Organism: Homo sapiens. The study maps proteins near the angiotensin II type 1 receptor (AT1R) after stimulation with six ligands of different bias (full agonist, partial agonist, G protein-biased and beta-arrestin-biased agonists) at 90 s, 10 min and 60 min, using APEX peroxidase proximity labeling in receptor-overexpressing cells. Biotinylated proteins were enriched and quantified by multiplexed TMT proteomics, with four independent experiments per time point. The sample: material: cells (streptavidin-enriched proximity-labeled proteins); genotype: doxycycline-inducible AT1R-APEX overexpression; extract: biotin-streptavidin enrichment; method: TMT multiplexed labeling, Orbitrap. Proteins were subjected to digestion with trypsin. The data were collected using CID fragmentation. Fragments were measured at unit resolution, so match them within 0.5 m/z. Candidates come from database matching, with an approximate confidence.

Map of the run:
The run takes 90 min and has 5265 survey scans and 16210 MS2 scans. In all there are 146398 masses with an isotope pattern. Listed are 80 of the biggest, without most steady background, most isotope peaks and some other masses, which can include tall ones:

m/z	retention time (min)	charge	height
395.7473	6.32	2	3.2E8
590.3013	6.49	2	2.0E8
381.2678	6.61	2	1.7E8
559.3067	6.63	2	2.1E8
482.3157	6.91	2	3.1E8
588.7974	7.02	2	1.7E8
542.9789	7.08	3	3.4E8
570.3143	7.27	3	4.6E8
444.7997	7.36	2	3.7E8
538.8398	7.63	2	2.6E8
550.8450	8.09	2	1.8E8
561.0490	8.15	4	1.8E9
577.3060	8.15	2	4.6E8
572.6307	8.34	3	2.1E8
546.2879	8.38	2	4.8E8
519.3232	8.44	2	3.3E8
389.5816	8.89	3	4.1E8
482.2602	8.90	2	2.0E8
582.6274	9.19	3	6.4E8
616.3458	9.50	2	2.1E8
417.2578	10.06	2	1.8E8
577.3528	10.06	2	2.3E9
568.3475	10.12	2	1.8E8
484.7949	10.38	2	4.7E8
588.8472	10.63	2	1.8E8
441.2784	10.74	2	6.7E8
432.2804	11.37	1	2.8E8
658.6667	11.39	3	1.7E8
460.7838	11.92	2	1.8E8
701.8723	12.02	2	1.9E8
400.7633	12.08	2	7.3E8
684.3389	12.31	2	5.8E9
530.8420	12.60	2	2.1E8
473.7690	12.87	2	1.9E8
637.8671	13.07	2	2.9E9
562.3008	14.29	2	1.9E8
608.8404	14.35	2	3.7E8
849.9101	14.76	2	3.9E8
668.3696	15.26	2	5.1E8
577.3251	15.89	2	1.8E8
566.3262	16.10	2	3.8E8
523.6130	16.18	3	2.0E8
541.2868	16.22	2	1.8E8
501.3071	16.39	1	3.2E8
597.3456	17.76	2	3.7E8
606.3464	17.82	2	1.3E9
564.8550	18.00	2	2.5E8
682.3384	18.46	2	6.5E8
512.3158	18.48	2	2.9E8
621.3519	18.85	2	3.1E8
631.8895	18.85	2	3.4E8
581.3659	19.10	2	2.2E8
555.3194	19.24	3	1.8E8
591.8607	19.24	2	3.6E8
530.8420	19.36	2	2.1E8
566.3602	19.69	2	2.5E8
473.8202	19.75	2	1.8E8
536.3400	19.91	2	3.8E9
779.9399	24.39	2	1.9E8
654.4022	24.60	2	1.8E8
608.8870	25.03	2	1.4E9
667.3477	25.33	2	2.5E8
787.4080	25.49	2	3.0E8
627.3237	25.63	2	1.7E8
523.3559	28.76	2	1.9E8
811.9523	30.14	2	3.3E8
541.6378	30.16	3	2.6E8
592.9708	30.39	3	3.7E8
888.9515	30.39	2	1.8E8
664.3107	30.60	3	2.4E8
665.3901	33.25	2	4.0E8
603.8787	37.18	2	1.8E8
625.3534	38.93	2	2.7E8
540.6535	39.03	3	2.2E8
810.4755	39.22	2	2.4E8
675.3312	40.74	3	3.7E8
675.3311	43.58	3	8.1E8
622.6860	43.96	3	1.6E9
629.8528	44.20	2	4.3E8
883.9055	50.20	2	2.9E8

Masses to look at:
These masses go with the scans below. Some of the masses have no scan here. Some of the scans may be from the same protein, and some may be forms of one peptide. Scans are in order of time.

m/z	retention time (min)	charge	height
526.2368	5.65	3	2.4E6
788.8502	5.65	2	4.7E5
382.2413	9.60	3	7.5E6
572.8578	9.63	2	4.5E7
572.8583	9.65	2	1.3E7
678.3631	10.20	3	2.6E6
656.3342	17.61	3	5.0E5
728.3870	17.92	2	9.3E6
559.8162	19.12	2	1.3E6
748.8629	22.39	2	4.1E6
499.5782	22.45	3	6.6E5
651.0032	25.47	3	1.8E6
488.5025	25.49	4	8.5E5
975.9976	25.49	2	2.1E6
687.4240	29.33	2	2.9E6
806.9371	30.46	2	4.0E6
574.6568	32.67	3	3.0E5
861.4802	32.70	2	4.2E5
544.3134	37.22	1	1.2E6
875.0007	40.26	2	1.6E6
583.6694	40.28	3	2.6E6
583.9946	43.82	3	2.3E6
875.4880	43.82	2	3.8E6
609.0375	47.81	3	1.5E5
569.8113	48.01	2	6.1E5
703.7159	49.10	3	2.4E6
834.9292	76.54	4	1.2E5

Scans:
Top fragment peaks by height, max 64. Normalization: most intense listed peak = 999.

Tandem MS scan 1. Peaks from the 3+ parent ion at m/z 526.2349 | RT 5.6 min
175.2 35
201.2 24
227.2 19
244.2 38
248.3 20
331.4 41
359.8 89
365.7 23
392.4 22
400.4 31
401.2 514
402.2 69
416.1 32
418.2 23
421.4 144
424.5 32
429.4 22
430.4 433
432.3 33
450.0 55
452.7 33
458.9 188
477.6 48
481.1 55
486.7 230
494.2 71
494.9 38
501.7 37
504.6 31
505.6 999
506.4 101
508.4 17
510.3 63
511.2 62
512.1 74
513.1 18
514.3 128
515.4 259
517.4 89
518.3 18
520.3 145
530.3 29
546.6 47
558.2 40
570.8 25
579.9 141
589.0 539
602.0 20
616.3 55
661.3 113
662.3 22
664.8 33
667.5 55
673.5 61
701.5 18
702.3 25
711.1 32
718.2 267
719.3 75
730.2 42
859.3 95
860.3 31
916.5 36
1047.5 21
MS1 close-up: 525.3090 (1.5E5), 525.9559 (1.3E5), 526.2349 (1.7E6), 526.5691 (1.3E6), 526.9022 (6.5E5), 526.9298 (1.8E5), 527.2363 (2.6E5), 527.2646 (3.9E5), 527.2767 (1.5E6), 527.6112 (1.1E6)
Best candidate: SRMGPSGGEGMEPER
Certainty: almost certain
Interpreted peaks: y1 175.2, y3 401.2, y4 530.3, y5 661.3, y6 718.2, y6 2+ 359.8, y8 2+ 452.7, y9 2+ 481.1, y13 2+ 667.5, b2 244.2, b6 616.3, b8 730.2, b8 2+ 365.7, b9 859.3, b9 2+ 430.4, b10 916.5, b10 2+ 458.9, b11 1047.5, b12 2+ 589.0, b9-H2O 2+ 421.4, b11-H2O 2+ 515.4, b12-H2O 2+ 579.9, precursor-H2O 3+ 520.3, y3 iso1 402.2, y5 iso1 662.3, y6 iso1 719.3, b9 iso1 860.3

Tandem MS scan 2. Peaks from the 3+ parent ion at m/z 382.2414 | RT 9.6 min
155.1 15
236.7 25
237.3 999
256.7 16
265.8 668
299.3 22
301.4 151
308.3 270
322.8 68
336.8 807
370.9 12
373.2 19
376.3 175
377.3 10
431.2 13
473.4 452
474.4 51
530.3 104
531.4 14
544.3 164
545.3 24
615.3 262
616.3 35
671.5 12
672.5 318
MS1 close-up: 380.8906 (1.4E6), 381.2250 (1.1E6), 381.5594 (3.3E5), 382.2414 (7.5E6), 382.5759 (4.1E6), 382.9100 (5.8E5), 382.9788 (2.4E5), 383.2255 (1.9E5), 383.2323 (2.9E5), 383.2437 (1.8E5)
Best candidate: (tmt)-GSGLAGPK(tmt)
Certainty: almost certain
Interpreted peaks: y1 376.3, y2 473.4, y2 2+ 237.3, y3 530.3, y3 2+ 265.8, y4 2+ 301.4, b3 431.2, b4 544.3, b5 615.3, b5 2+ 308.3, b6 672.5, b6 2+ 336.8, b5-H2O 2+ 299.3, y1 iso1 377.3, y2 iso1 474.4, y3 iso1 531.4, b4 iso1 545.3, b5 iso1 616.3

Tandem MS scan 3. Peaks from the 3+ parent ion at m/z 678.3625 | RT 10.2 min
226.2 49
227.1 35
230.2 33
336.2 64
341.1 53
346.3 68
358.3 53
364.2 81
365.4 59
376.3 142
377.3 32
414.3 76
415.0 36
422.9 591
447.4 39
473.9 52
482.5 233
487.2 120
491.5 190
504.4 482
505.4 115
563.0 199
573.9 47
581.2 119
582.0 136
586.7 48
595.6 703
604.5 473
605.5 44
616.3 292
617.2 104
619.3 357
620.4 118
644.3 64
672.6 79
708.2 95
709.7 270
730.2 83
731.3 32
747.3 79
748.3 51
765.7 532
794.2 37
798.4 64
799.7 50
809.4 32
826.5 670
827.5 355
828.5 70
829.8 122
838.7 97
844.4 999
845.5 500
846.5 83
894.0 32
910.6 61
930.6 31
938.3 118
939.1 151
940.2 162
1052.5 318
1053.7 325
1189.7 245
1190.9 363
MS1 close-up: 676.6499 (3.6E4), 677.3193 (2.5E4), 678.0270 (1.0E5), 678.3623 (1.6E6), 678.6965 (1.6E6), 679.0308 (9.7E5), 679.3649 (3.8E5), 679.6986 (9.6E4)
Best candidate: (tmt)-QEEPLPEHPQDGAK(tmt)
Certainty: almost certain
Interpreted peaks: y1 376.3, y2 447.4, y3 504.4, y4 619.3, y5 747.3, y6 844.4, y6 2+ 422.9, y7 2+ 491.5, y9 2+ 604.5, y11 2+ 709.7, y13 2+ 838.7, b2 487.2, b3 616.3, b5 826.5, b7 1052.5, b8 1189.7, b8 2+ 595.6, b10 2+ 708.2, b11 2+ 765.7, b5-NH3 809.4, a5 798.4, y1 iso1 377.3, y3 iso1 505.4, b3 iso1 617.2, y4 iso1 620.4, b5 iso1 827.5, y6 iso1 845.5

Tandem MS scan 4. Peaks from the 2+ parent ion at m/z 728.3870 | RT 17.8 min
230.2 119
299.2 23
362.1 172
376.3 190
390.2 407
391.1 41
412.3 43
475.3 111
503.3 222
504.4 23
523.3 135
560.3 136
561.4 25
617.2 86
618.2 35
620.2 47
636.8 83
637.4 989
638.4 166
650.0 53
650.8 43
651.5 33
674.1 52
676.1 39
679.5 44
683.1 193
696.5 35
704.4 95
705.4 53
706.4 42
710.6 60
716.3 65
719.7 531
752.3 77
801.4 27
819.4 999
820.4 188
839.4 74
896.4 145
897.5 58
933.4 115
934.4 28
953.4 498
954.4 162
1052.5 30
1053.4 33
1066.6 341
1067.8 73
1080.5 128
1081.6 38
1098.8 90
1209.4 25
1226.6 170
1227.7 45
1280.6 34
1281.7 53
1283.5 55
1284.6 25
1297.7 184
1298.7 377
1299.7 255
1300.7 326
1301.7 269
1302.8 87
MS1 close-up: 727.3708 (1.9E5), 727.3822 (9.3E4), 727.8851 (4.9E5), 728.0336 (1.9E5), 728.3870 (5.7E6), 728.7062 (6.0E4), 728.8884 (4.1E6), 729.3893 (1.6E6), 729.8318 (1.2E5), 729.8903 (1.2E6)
Best candidate: (tmt)-C(cam)LGGSDNFK(tmt)
Certainty: almost certain
Interpreted peaks: y1 376.3, y2 523.3, y3 637.4, y4 752.3, y5 839.4, y6 896.4, y7 953.4, y8 1066.6, b1 390.2, b2 503.3, b3 560.3, b4 617.2, b5 704.4, b6 819.4, b7 933.4, b8 1080.5, b6-H2O 801.4, a1 362.1, a2 475.3, a8 1052.5, precursor-H2O 2+ 719.7, b1 iso1 391.1, b2 iso1 504.4, b3 iso1 561.4, b4 iso1 618.2, y3 iso1 638.4, b5 iso1 705.4, b6 iso1 820.4, y6 iso1 897.5, b7 iso1 934.4, y7 iso1 954.4, b8 iso1 1081.6

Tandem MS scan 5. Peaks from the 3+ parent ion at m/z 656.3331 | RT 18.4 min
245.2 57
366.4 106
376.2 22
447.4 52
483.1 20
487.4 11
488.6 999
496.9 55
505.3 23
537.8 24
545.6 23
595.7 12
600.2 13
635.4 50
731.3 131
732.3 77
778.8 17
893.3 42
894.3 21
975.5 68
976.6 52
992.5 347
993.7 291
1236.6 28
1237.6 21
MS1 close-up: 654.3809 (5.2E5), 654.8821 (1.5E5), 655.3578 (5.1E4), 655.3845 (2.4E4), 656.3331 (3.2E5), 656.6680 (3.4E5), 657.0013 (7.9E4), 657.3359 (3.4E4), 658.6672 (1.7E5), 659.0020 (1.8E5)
Best candidate: (tmt)-EQYQDVPM(ox)PEEK(tmt)
Certainty: almost certain
Interpreted peaks: y1 376.2, y2 505.3, y4 731.3, y4 2+ 366.4, y6 975.5, y6 2+ 488.6, y7 2+ 537.8, b5 893.3, b5 2+ 447.4, b6 992.5, b6 2+ 496.9, b7 2+ 545.6, b8 1236.6, y4 iso1 732.3, b5 iso1 894.3, y6 iso1 976.6, b8 iso1 1237.6

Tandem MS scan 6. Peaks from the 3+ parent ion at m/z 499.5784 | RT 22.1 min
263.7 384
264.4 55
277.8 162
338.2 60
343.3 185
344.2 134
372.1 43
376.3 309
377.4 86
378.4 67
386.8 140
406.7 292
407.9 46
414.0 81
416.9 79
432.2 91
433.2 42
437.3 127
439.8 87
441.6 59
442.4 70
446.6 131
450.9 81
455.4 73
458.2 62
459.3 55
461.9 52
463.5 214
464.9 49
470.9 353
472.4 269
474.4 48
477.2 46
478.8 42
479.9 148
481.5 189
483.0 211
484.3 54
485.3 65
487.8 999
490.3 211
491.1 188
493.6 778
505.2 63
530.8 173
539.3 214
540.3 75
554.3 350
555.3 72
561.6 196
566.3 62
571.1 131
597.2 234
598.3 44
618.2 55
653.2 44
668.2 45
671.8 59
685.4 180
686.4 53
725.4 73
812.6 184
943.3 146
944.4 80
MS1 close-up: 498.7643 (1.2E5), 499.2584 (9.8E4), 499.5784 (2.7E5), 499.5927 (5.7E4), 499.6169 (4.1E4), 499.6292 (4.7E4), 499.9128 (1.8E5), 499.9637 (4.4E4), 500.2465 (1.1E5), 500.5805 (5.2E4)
Best candidate: (tmt)-NPIMSQC(cam)FDR
Certainty: almost certain
Interpreted peaks: y3 437.3, y4 597.2, y5 725.4, y6 2+ 406.7, y7 943.3, y7 2+ 472.4, b3 554.3, b3 2+ 277.8, b4 685.4, b5 2+ 386.8, b6 2+ 450.9, b7 2+ 530.8, precursor-H2O 3+ 493.6, b3 iso1 555.3, y4 iso1 598.3, b4 iso1 686.4, y7 iso1 944.4

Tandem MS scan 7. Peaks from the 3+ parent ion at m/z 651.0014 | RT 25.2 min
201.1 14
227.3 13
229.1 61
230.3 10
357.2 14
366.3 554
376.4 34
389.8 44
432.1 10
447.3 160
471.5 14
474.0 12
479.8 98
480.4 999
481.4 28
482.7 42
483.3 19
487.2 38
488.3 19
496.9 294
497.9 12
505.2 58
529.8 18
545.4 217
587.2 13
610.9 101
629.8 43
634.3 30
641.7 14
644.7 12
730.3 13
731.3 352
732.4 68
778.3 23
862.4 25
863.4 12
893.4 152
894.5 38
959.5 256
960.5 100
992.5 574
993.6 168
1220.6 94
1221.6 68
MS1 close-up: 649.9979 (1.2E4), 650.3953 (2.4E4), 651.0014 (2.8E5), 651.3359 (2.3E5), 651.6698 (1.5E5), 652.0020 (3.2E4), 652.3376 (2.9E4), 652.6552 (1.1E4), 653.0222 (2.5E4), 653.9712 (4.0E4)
Relative to scan 5, this peptide measures about 16.00 Da lighter. Shared peaks include that scan's b5 2+, b6, b6 2+, b7 2+, y1, y2, y4 and y4 2+. Shifted by that mass, divided by the ion's charge: scan 5's b8 to 1220.6, y6 to 959.5, y6 2+ to 480.4.
Best candidate: (tmt)-EQYQDVPMPEEK(tmt)
Certainty: almost certain
Interpreted peaks: y1 376.4, y2 505.2, y3 634.3, y4 731.3, y4 2+ 366.3, y5 862.4, y6 959.5, y6 2+ 480.4, b2 487.2, b4 778.3, b4 2+ 389.8, b5 893.4, b5 2+ 447.3, b6 992.5, b6 2+ 496.9, b7 2+ 545.4, b8 1220.6, b8 2+ 610.9, y4 iso1 732.4, y5 iso1 863.4, b5 iso1 894.5, y6 iso1 960.5, b6 iso1 993.6, b8 iso1 1221.6

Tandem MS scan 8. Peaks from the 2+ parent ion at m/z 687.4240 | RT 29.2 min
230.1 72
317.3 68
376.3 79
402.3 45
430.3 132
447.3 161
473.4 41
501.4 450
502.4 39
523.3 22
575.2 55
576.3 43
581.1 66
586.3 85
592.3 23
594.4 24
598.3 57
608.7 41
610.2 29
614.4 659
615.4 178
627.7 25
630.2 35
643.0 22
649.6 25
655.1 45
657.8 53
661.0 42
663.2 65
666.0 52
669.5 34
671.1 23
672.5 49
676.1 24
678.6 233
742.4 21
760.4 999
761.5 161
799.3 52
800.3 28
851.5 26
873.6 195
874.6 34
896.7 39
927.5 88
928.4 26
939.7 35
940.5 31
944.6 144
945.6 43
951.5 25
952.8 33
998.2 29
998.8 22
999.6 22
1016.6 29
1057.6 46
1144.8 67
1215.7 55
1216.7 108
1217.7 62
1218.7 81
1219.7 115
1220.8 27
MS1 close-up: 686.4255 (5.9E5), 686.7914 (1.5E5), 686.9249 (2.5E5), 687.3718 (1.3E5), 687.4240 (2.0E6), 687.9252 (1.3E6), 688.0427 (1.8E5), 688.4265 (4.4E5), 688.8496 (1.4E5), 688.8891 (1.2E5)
Best candidate: (tmt)-SLALPSEAK(tmt)
Certainty: almost certain
Interpreted peaks: y1 376.3, y2 447.3, y3 576.3, y5 760.4, y6 873.6, y7 944.6, y8 1057.6, b1 317.3, b2 430.3, b3 501.4, b4 614.4, b7 927.5, y5-H2O 742.4, a2 402.3, precursor-H2O 2+ 678.6, b3 iso1 502.4, b4 iso1 615.4, y5 iso1 761.5, y6 iso1 874.6, b7 iso1 928.4, y7 iso1 945.6

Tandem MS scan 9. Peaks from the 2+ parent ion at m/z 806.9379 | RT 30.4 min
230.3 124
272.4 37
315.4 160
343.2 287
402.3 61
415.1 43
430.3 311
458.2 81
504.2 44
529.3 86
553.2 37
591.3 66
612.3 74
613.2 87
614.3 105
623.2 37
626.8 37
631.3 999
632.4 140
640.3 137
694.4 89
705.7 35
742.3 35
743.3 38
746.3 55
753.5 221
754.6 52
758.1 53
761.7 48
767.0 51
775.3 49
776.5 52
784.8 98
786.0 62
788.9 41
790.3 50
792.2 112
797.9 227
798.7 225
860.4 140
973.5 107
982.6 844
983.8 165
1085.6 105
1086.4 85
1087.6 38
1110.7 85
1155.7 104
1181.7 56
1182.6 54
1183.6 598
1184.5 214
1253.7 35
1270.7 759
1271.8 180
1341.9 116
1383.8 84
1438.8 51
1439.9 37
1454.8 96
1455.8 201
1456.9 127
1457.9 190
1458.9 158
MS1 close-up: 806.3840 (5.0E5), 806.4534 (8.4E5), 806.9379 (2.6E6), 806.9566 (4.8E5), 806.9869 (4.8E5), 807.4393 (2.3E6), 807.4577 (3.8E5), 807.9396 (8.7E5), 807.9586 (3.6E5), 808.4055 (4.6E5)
Best candidate: (tmt)-ISPLLNDQAC(cam)PR
Certainty: almost certain
Interpreted peaks: y2 272.4, y5 631.3, y6 746.3, y7 860.4, y8 973.5, y10 1183.6, y11 1270.7, b1 343.2, b2 430.3, b5 753.5, b7 982.6, b8 1110.7, b9 1181.7, b10 1341.9, b11 1438.8, y5-H2O 613.2, y5-NH3 614.3, y11-NH3 1253.7, a1 315.4, a2 402.3, a4 612.3, precursor-H2O 2+ 797.9, y5 iso1 632.4, b5 iso1 754.6, b7 iso1 983.8, y10 iso1 1184.5, y11 iso1 1271.8, b11 iso1 1439.9

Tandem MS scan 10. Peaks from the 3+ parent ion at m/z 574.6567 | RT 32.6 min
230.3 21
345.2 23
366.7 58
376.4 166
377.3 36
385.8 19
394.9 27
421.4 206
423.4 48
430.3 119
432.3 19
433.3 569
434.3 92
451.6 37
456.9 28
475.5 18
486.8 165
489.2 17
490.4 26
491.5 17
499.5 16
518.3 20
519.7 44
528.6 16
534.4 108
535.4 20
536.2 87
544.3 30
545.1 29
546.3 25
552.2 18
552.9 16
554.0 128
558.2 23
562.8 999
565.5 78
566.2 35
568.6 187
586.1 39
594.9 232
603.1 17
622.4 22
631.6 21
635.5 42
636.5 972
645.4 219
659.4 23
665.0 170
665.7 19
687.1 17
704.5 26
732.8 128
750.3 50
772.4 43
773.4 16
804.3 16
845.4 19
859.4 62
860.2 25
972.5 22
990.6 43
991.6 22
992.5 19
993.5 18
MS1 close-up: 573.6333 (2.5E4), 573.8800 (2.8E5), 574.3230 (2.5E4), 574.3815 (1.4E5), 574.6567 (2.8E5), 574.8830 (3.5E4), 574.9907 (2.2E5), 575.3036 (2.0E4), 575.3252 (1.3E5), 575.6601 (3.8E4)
Best candidate: (tmt)-SPC(cam)LTALDTTGK(tmt)
Certainty: almost certain
Interpreted peaks: y1 376.4, y2 433.3, y3 534.4, y4 635.5, y5 750.3, y8 2+ 518.3, b6 859.4, b6 2+ 430.3, b7 972.5, b7 2+ 486.8, b8 2+ 544.3, b9 2+ 594.9, b10 2+ 645.4, b6-H2O 2+ 421.4, b10-H2O 2+ 636.5, b11-H2O 2+ 665.0, precursor-H2O 3+ 568.6, y1 iso1 377.3, y2 iso1 434.3, b6 iso1 860.2

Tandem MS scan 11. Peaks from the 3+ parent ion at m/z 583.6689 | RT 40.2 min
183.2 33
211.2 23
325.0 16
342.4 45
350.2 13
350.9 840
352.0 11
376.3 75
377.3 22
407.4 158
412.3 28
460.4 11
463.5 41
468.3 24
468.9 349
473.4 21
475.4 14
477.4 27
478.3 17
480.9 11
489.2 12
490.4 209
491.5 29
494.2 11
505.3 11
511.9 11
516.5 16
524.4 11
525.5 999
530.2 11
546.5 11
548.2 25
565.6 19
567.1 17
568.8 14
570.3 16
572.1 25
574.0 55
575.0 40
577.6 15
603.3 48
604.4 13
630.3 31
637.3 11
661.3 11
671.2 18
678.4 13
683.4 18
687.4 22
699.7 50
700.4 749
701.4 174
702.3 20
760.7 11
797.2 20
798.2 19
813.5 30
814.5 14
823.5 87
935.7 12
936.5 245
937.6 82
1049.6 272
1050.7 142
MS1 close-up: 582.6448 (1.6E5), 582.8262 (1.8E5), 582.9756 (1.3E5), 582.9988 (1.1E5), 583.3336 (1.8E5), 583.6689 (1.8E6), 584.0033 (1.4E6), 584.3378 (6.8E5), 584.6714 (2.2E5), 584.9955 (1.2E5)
Best candidate: (tmt)-GNSDGYIIPINK(tmt)
Certainty: almost certain
Interpreted peaks: y1 376.3, y2 490.4, y4 700.4, y4 2+ 350.9, y5 813.5, y5 2+ 407.4, b4 603.3, b6 823.5, b6 2+ 412.3, b7 936.5, b7 2+ 468.9, b8 1049.6, b8 2+ 525.5, b10 2+ 630.3, b11 2+ 687.4, y2-NH3 473.4, y1 iso1 377.3, y2 iso1 491.5, b4 iso1 604.4, y4 iso1 701.4, y5 iso1 814.5, b7 iso1 937.6, b8 iso1 1050.7

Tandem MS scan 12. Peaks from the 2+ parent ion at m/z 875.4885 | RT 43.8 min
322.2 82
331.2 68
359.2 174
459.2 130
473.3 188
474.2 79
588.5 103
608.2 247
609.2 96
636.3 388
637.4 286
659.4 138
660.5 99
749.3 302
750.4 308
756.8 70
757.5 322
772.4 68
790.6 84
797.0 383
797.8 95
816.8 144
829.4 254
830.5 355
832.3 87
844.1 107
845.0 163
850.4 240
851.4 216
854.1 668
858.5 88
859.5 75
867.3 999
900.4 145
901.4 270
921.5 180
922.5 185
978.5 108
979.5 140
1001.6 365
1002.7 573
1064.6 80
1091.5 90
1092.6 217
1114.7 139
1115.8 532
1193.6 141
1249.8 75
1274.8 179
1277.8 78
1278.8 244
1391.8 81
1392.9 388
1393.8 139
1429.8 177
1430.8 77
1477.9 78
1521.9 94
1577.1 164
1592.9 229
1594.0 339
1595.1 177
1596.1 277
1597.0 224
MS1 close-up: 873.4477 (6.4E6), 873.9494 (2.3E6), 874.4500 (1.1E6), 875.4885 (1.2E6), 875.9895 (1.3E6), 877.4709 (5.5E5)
Best candidate: (tmt)-ENYLTAGLTVGQVR
Certainty: almost certain
Interpreted peaks: y4 459.2, y6 659.4, y7 772.4, y8 829.4, y9 900.4, y10 1001.6, y11 1114.7, y12 1277.8, y13 1391.8, b1 359.2, b2 473.3, b3 636.3, b4 749.3, b5 850.4, b6 921.5, b7 978.5, b8 1091.5, b5-H2O 832.3, a1 331.2, a3 608.2, precursor-NH3 2+ 867.3, b2 iso1 474.2

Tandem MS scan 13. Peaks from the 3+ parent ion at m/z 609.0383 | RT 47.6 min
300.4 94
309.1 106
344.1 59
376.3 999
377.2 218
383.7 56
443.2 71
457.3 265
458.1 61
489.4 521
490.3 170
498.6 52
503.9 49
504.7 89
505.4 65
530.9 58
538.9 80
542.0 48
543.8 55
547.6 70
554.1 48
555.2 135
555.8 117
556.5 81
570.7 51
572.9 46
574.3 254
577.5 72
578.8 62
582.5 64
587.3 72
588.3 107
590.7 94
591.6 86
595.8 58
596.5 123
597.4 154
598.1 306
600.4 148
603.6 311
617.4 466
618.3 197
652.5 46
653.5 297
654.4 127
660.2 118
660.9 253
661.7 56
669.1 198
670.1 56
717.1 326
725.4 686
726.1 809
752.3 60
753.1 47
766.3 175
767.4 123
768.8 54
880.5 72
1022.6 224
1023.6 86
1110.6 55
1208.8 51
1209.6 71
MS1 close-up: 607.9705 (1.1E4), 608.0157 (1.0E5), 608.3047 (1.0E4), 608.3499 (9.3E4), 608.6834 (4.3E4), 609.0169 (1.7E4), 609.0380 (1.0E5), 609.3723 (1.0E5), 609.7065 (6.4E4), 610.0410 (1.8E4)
Best candidate: (tmt)-NIPVINDNVQIK(tmt)
Certainty: almost certain
Interpreted peaks: y1 376.3, y2 489.4, y3 617.4, b1 344.1, b2 457.3, b4 653.5, b6 880.5, b8 2+ 555.2, b9 1208.8, b10 2+ 669.1, b11 2+ 725.4, y3-NH3 600.4, b9-H2O 2+ 595.8, b10-H2O 2+ 660.2, y1 iso1 377.2, b2 iso1 458.1, y2 iso1 490.3, y3 iso1 618.3, b4 iso1 654.4

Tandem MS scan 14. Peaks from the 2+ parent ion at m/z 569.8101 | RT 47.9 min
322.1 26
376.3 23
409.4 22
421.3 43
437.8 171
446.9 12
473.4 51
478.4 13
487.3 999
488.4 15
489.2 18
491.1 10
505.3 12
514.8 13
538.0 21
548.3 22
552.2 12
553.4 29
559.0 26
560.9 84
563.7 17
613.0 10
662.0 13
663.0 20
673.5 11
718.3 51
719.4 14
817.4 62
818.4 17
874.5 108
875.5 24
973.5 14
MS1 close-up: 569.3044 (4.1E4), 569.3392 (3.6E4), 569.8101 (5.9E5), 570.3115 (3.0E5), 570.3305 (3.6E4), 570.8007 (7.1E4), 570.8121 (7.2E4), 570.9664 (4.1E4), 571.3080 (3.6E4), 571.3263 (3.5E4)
Best candidate: (tmt)-C(cam)GTGIVGVF
Certainty: almost certain
Interpreted peaks: y3 322.1, y4 421.3, b3 548.3, b5 718.3, b6 817.4, b7 874.5, precursor-H2O 2+ 560.9, b5 iso1 719.4, b6 iso1 818.4, b7 iso1 875.5

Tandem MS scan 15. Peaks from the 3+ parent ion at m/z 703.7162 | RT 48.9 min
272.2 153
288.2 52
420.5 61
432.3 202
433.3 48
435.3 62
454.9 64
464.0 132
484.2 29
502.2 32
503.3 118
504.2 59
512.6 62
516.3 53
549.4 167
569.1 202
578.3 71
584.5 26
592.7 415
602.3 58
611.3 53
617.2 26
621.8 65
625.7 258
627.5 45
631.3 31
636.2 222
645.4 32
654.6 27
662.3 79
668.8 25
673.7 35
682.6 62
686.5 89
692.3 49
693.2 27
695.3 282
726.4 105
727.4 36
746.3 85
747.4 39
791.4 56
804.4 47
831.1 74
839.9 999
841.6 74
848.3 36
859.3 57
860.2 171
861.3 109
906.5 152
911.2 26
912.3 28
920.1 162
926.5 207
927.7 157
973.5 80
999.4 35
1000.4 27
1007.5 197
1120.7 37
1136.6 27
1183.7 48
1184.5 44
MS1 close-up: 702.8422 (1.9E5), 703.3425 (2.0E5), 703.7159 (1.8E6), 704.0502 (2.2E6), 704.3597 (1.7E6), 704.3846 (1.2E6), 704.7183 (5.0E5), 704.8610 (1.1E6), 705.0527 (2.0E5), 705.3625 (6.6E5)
Relative to scan 9, the neutral mass is about 496.27 Da heavier. The peaks in common include scan 9's y2, y5, y6, y7, y8 and y10. Shifted by that mass: scan 9's b2 to 926.5 (b7 here).
Best candidate: (tmt)-QASPLISPLLNDQAC(cam)PR
Certainty: almost certain
Interpreted peaks: y2 272.2, y3 432.3, y4 503.3, y5 631.3, y6 746.3, y7 860.2, y8 973.5, y10 1183.7, y10 2+ 592.7, y11 2+ 636.2, y12 2+ 692.3, b3 516.3, b5 726.4, b7 926.5, b7 2+ 464.0, b9 1136.6, b9 2+ 569.1, b10 2+ 625.7, b11 2+ 682.6, b14 2+ 839.9, y3 iso1 433.3, b5 iso1 727.4, y6 iso1 747.4, y7 iso1 861.3, y10 iso1 1184.5

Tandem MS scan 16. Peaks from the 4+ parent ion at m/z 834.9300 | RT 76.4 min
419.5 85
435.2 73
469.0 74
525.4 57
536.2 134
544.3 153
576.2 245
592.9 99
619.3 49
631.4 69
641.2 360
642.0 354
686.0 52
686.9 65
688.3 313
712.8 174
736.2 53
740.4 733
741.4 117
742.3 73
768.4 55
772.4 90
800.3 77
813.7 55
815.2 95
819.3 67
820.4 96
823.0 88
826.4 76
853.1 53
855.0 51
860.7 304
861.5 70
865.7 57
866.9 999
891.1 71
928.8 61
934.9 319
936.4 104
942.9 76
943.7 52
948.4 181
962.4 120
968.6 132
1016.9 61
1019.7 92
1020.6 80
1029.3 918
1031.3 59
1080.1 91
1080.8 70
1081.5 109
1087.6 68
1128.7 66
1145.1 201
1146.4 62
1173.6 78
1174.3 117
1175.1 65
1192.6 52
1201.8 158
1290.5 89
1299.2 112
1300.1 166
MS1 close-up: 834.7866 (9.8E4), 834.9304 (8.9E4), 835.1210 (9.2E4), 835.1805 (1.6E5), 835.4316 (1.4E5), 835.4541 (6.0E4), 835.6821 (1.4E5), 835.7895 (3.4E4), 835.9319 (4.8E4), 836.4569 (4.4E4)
Best candidate: (tmt)-NSLPVPVLETYNTC(cam)DTPPPLNNLTPYR + a sodium ion in place of a proton (+21.982 Da) (site open)
Certainty: about even
Interpreted peaks: y3 435.2, y4 536.2, y9 1087.6, y10 2+ 592.9, y15 2+ 891.1, y16 2+ 948.4, y17 2+ 1029.3, y18 2+ 1080.1, y22 2+ 1299.2, b3 544.3, b5 740.4, b7 936.4, b19 2+ 1174.3, b16-H2O 2+ 1019.7, b4 or y11 2+ 641.2, b6-NH3 or b13-H2O 2+ 820.4, b5 iso1 741.4

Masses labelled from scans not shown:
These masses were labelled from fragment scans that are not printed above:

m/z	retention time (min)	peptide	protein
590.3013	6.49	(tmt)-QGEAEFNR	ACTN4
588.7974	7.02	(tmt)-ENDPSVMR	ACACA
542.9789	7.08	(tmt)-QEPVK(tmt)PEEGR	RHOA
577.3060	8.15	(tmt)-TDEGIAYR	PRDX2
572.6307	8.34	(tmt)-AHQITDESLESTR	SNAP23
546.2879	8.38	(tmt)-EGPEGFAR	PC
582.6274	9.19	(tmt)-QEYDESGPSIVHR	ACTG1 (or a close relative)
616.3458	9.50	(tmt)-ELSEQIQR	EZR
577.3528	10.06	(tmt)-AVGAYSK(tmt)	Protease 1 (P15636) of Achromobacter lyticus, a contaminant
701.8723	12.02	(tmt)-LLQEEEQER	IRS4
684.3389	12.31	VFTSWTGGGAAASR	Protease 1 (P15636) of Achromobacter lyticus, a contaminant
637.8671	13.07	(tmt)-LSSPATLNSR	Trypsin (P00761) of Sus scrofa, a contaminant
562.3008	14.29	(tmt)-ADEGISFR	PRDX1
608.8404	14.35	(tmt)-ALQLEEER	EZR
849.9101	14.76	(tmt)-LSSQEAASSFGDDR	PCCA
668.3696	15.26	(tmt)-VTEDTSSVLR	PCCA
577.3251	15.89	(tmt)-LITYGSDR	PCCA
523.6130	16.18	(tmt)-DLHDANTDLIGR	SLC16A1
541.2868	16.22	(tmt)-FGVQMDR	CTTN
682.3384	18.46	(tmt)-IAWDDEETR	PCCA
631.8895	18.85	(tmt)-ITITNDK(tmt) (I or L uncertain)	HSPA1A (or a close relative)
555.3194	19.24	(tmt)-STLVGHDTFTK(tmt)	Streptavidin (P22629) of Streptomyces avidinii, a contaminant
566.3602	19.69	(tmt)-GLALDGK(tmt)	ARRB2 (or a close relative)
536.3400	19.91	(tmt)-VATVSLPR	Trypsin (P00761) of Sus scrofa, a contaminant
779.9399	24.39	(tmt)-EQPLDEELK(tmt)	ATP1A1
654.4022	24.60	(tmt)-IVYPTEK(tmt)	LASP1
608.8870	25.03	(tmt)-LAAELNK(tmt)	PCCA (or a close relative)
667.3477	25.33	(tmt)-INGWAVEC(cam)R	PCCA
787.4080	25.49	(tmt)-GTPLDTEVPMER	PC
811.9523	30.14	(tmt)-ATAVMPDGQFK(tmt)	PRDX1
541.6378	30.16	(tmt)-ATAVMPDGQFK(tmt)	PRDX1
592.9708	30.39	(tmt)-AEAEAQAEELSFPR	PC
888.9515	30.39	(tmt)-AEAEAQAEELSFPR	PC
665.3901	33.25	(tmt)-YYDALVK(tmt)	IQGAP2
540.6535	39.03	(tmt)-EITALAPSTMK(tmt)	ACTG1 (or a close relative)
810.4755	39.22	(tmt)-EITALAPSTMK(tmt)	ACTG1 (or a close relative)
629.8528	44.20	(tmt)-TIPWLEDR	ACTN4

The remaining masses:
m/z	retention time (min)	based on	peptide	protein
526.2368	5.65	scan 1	SRMGPSGGEGMEPER	LASP1
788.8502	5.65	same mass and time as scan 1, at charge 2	SRMGPSGGEGMEPER	LASP1
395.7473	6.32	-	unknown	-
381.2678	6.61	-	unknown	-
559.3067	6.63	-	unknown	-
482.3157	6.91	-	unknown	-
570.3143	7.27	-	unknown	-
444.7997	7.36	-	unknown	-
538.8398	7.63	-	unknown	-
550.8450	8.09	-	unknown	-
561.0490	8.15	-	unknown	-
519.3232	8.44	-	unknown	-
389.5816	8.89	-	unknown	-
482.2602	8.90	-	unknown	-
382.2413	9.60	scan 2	(tmt)-GSGLAGPK(tmt)	WASF2
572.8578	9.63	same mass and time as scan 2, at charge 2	(tmt)-GSGLAGPK(tmt)	WASF2
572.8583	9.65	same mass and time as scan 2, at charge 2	(tmt)-GSGLAGPK(tmt)	WASF2
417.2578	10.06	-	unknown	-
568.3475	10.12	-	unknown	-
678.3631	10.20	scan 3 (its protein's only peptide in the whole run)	(tmt)-QEEPLPEHPQDGAK(tmt)	SLC47A1 (rests on one peptide)
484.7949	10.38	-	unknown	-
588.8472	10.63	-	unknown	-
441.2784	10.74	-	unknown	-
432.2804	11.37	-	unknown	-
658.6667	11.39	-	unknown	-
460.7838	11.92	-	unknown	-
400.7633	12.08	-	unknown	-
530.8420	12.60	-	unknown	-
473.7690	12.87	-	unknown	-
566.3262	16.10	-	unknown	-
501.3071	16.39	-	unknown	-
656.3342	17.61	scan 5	(tmt)-EQYQDVPM(ox)PEEK(tmt)	PKP2
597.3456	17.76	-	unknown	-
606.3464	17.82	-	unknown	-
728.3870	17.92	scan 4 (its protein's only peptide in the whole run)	(tmt)-C(cam)LGGSDNFK(tmt)	PTGES3 (rests on one peptide)
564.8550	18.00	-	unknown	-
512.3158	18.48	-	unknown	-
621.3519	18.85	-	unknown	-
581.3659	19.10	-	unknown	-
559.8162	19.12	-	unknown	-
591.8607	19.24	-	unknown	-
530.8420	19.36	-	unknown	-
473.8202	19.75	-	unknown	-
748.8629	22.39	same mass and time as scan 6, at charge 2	(tmt)-NPIMSQC(cam)FDR	MYO1C
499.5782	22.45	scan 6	(tmt)-NPIMSQC(cam)FDR	MYO1C
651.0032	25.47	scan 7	(tmt)-EQYQDVPMPEEK(tmt)	PKP2
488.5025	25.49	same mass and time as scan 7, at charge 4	(tmt)-EQYQDVPMPEEK(tmt)	PKP2
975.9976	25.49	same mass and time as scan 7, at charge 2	(tmt)-EQYQDVPMPEEK(tmt)	PKP2
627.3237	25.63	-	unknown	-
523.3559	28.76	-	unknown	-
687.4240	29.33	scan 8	(tmt)-SLALPSEAK(tmt)	PKP2
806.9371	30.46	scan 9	(tmt)-ISPLLNDQAC(cam)PR	FARP1
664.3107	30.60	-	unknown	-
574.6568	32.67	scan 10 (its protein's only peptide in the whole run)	(tmt)-SPC(cam)LTALDTTGK(tmt)	DIP2A (rests on one peptide)
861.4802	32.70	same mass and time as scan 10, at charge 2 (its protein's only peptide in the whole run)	(tmt)-SPC(cam)LTALDTTGK(tmt)	DIP2A (rests on one peptide)
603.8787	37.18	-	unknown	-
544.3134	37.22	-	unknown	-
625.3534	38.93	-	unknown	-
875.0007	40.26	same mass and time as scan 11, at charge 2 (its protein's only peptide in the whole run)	(tmt)-GNSDGYIIPINK(tmt)	ADGRL2 (rests on one peptide)
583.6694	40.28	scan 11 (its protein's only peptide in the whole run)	(tmt)-GNSDGYIIPINK(tmt)	ADGRL2 (rests on one peptide)
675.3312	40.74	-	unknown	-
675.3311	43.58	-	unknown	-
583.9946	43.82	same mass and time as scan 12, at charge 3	(tmt)-ENYLTAGLTVGQVR	PKP2
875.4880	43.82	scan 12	(tmt)-ENYLTAGLTVGQVR	PKP2
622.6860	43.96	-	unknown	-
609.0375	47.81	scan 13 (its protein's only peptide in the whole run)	(tmt)-NIPVINDNVQIK(tmt)	SLC9B2 (rests on one peptide)
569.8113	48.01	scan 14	(tmt)-C(cam)GTGIVGVF	PDLIM1
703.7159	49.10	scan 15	(tmt)-QASPLISPLLNDQAC(cam)PR	FARP1
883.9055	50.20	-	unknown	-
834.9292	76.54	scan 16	(tmt)-NSLPVPVLETYNTC(cam)DTPPPLNNLTPYR plus a sodium ion in place of a proton (+21.982 Da), site not determined (only a guess)	WASF2, if the peptide is right

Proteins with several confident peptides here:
- Scans 5, 7, 8 and 12: 3 peptides of Plakophilin-2 (PKP2, Q99959). These scans cover residues 29-37, 259-272 and 657-668 of its 881 residues.
- Scans 9 and 15: 2 peptides of FERM, ARHGEF and pleckstrin domain-containing protein 1 (FARP1, Q9Y4F1). These scans cover residues 508-524 of its 1045 residues.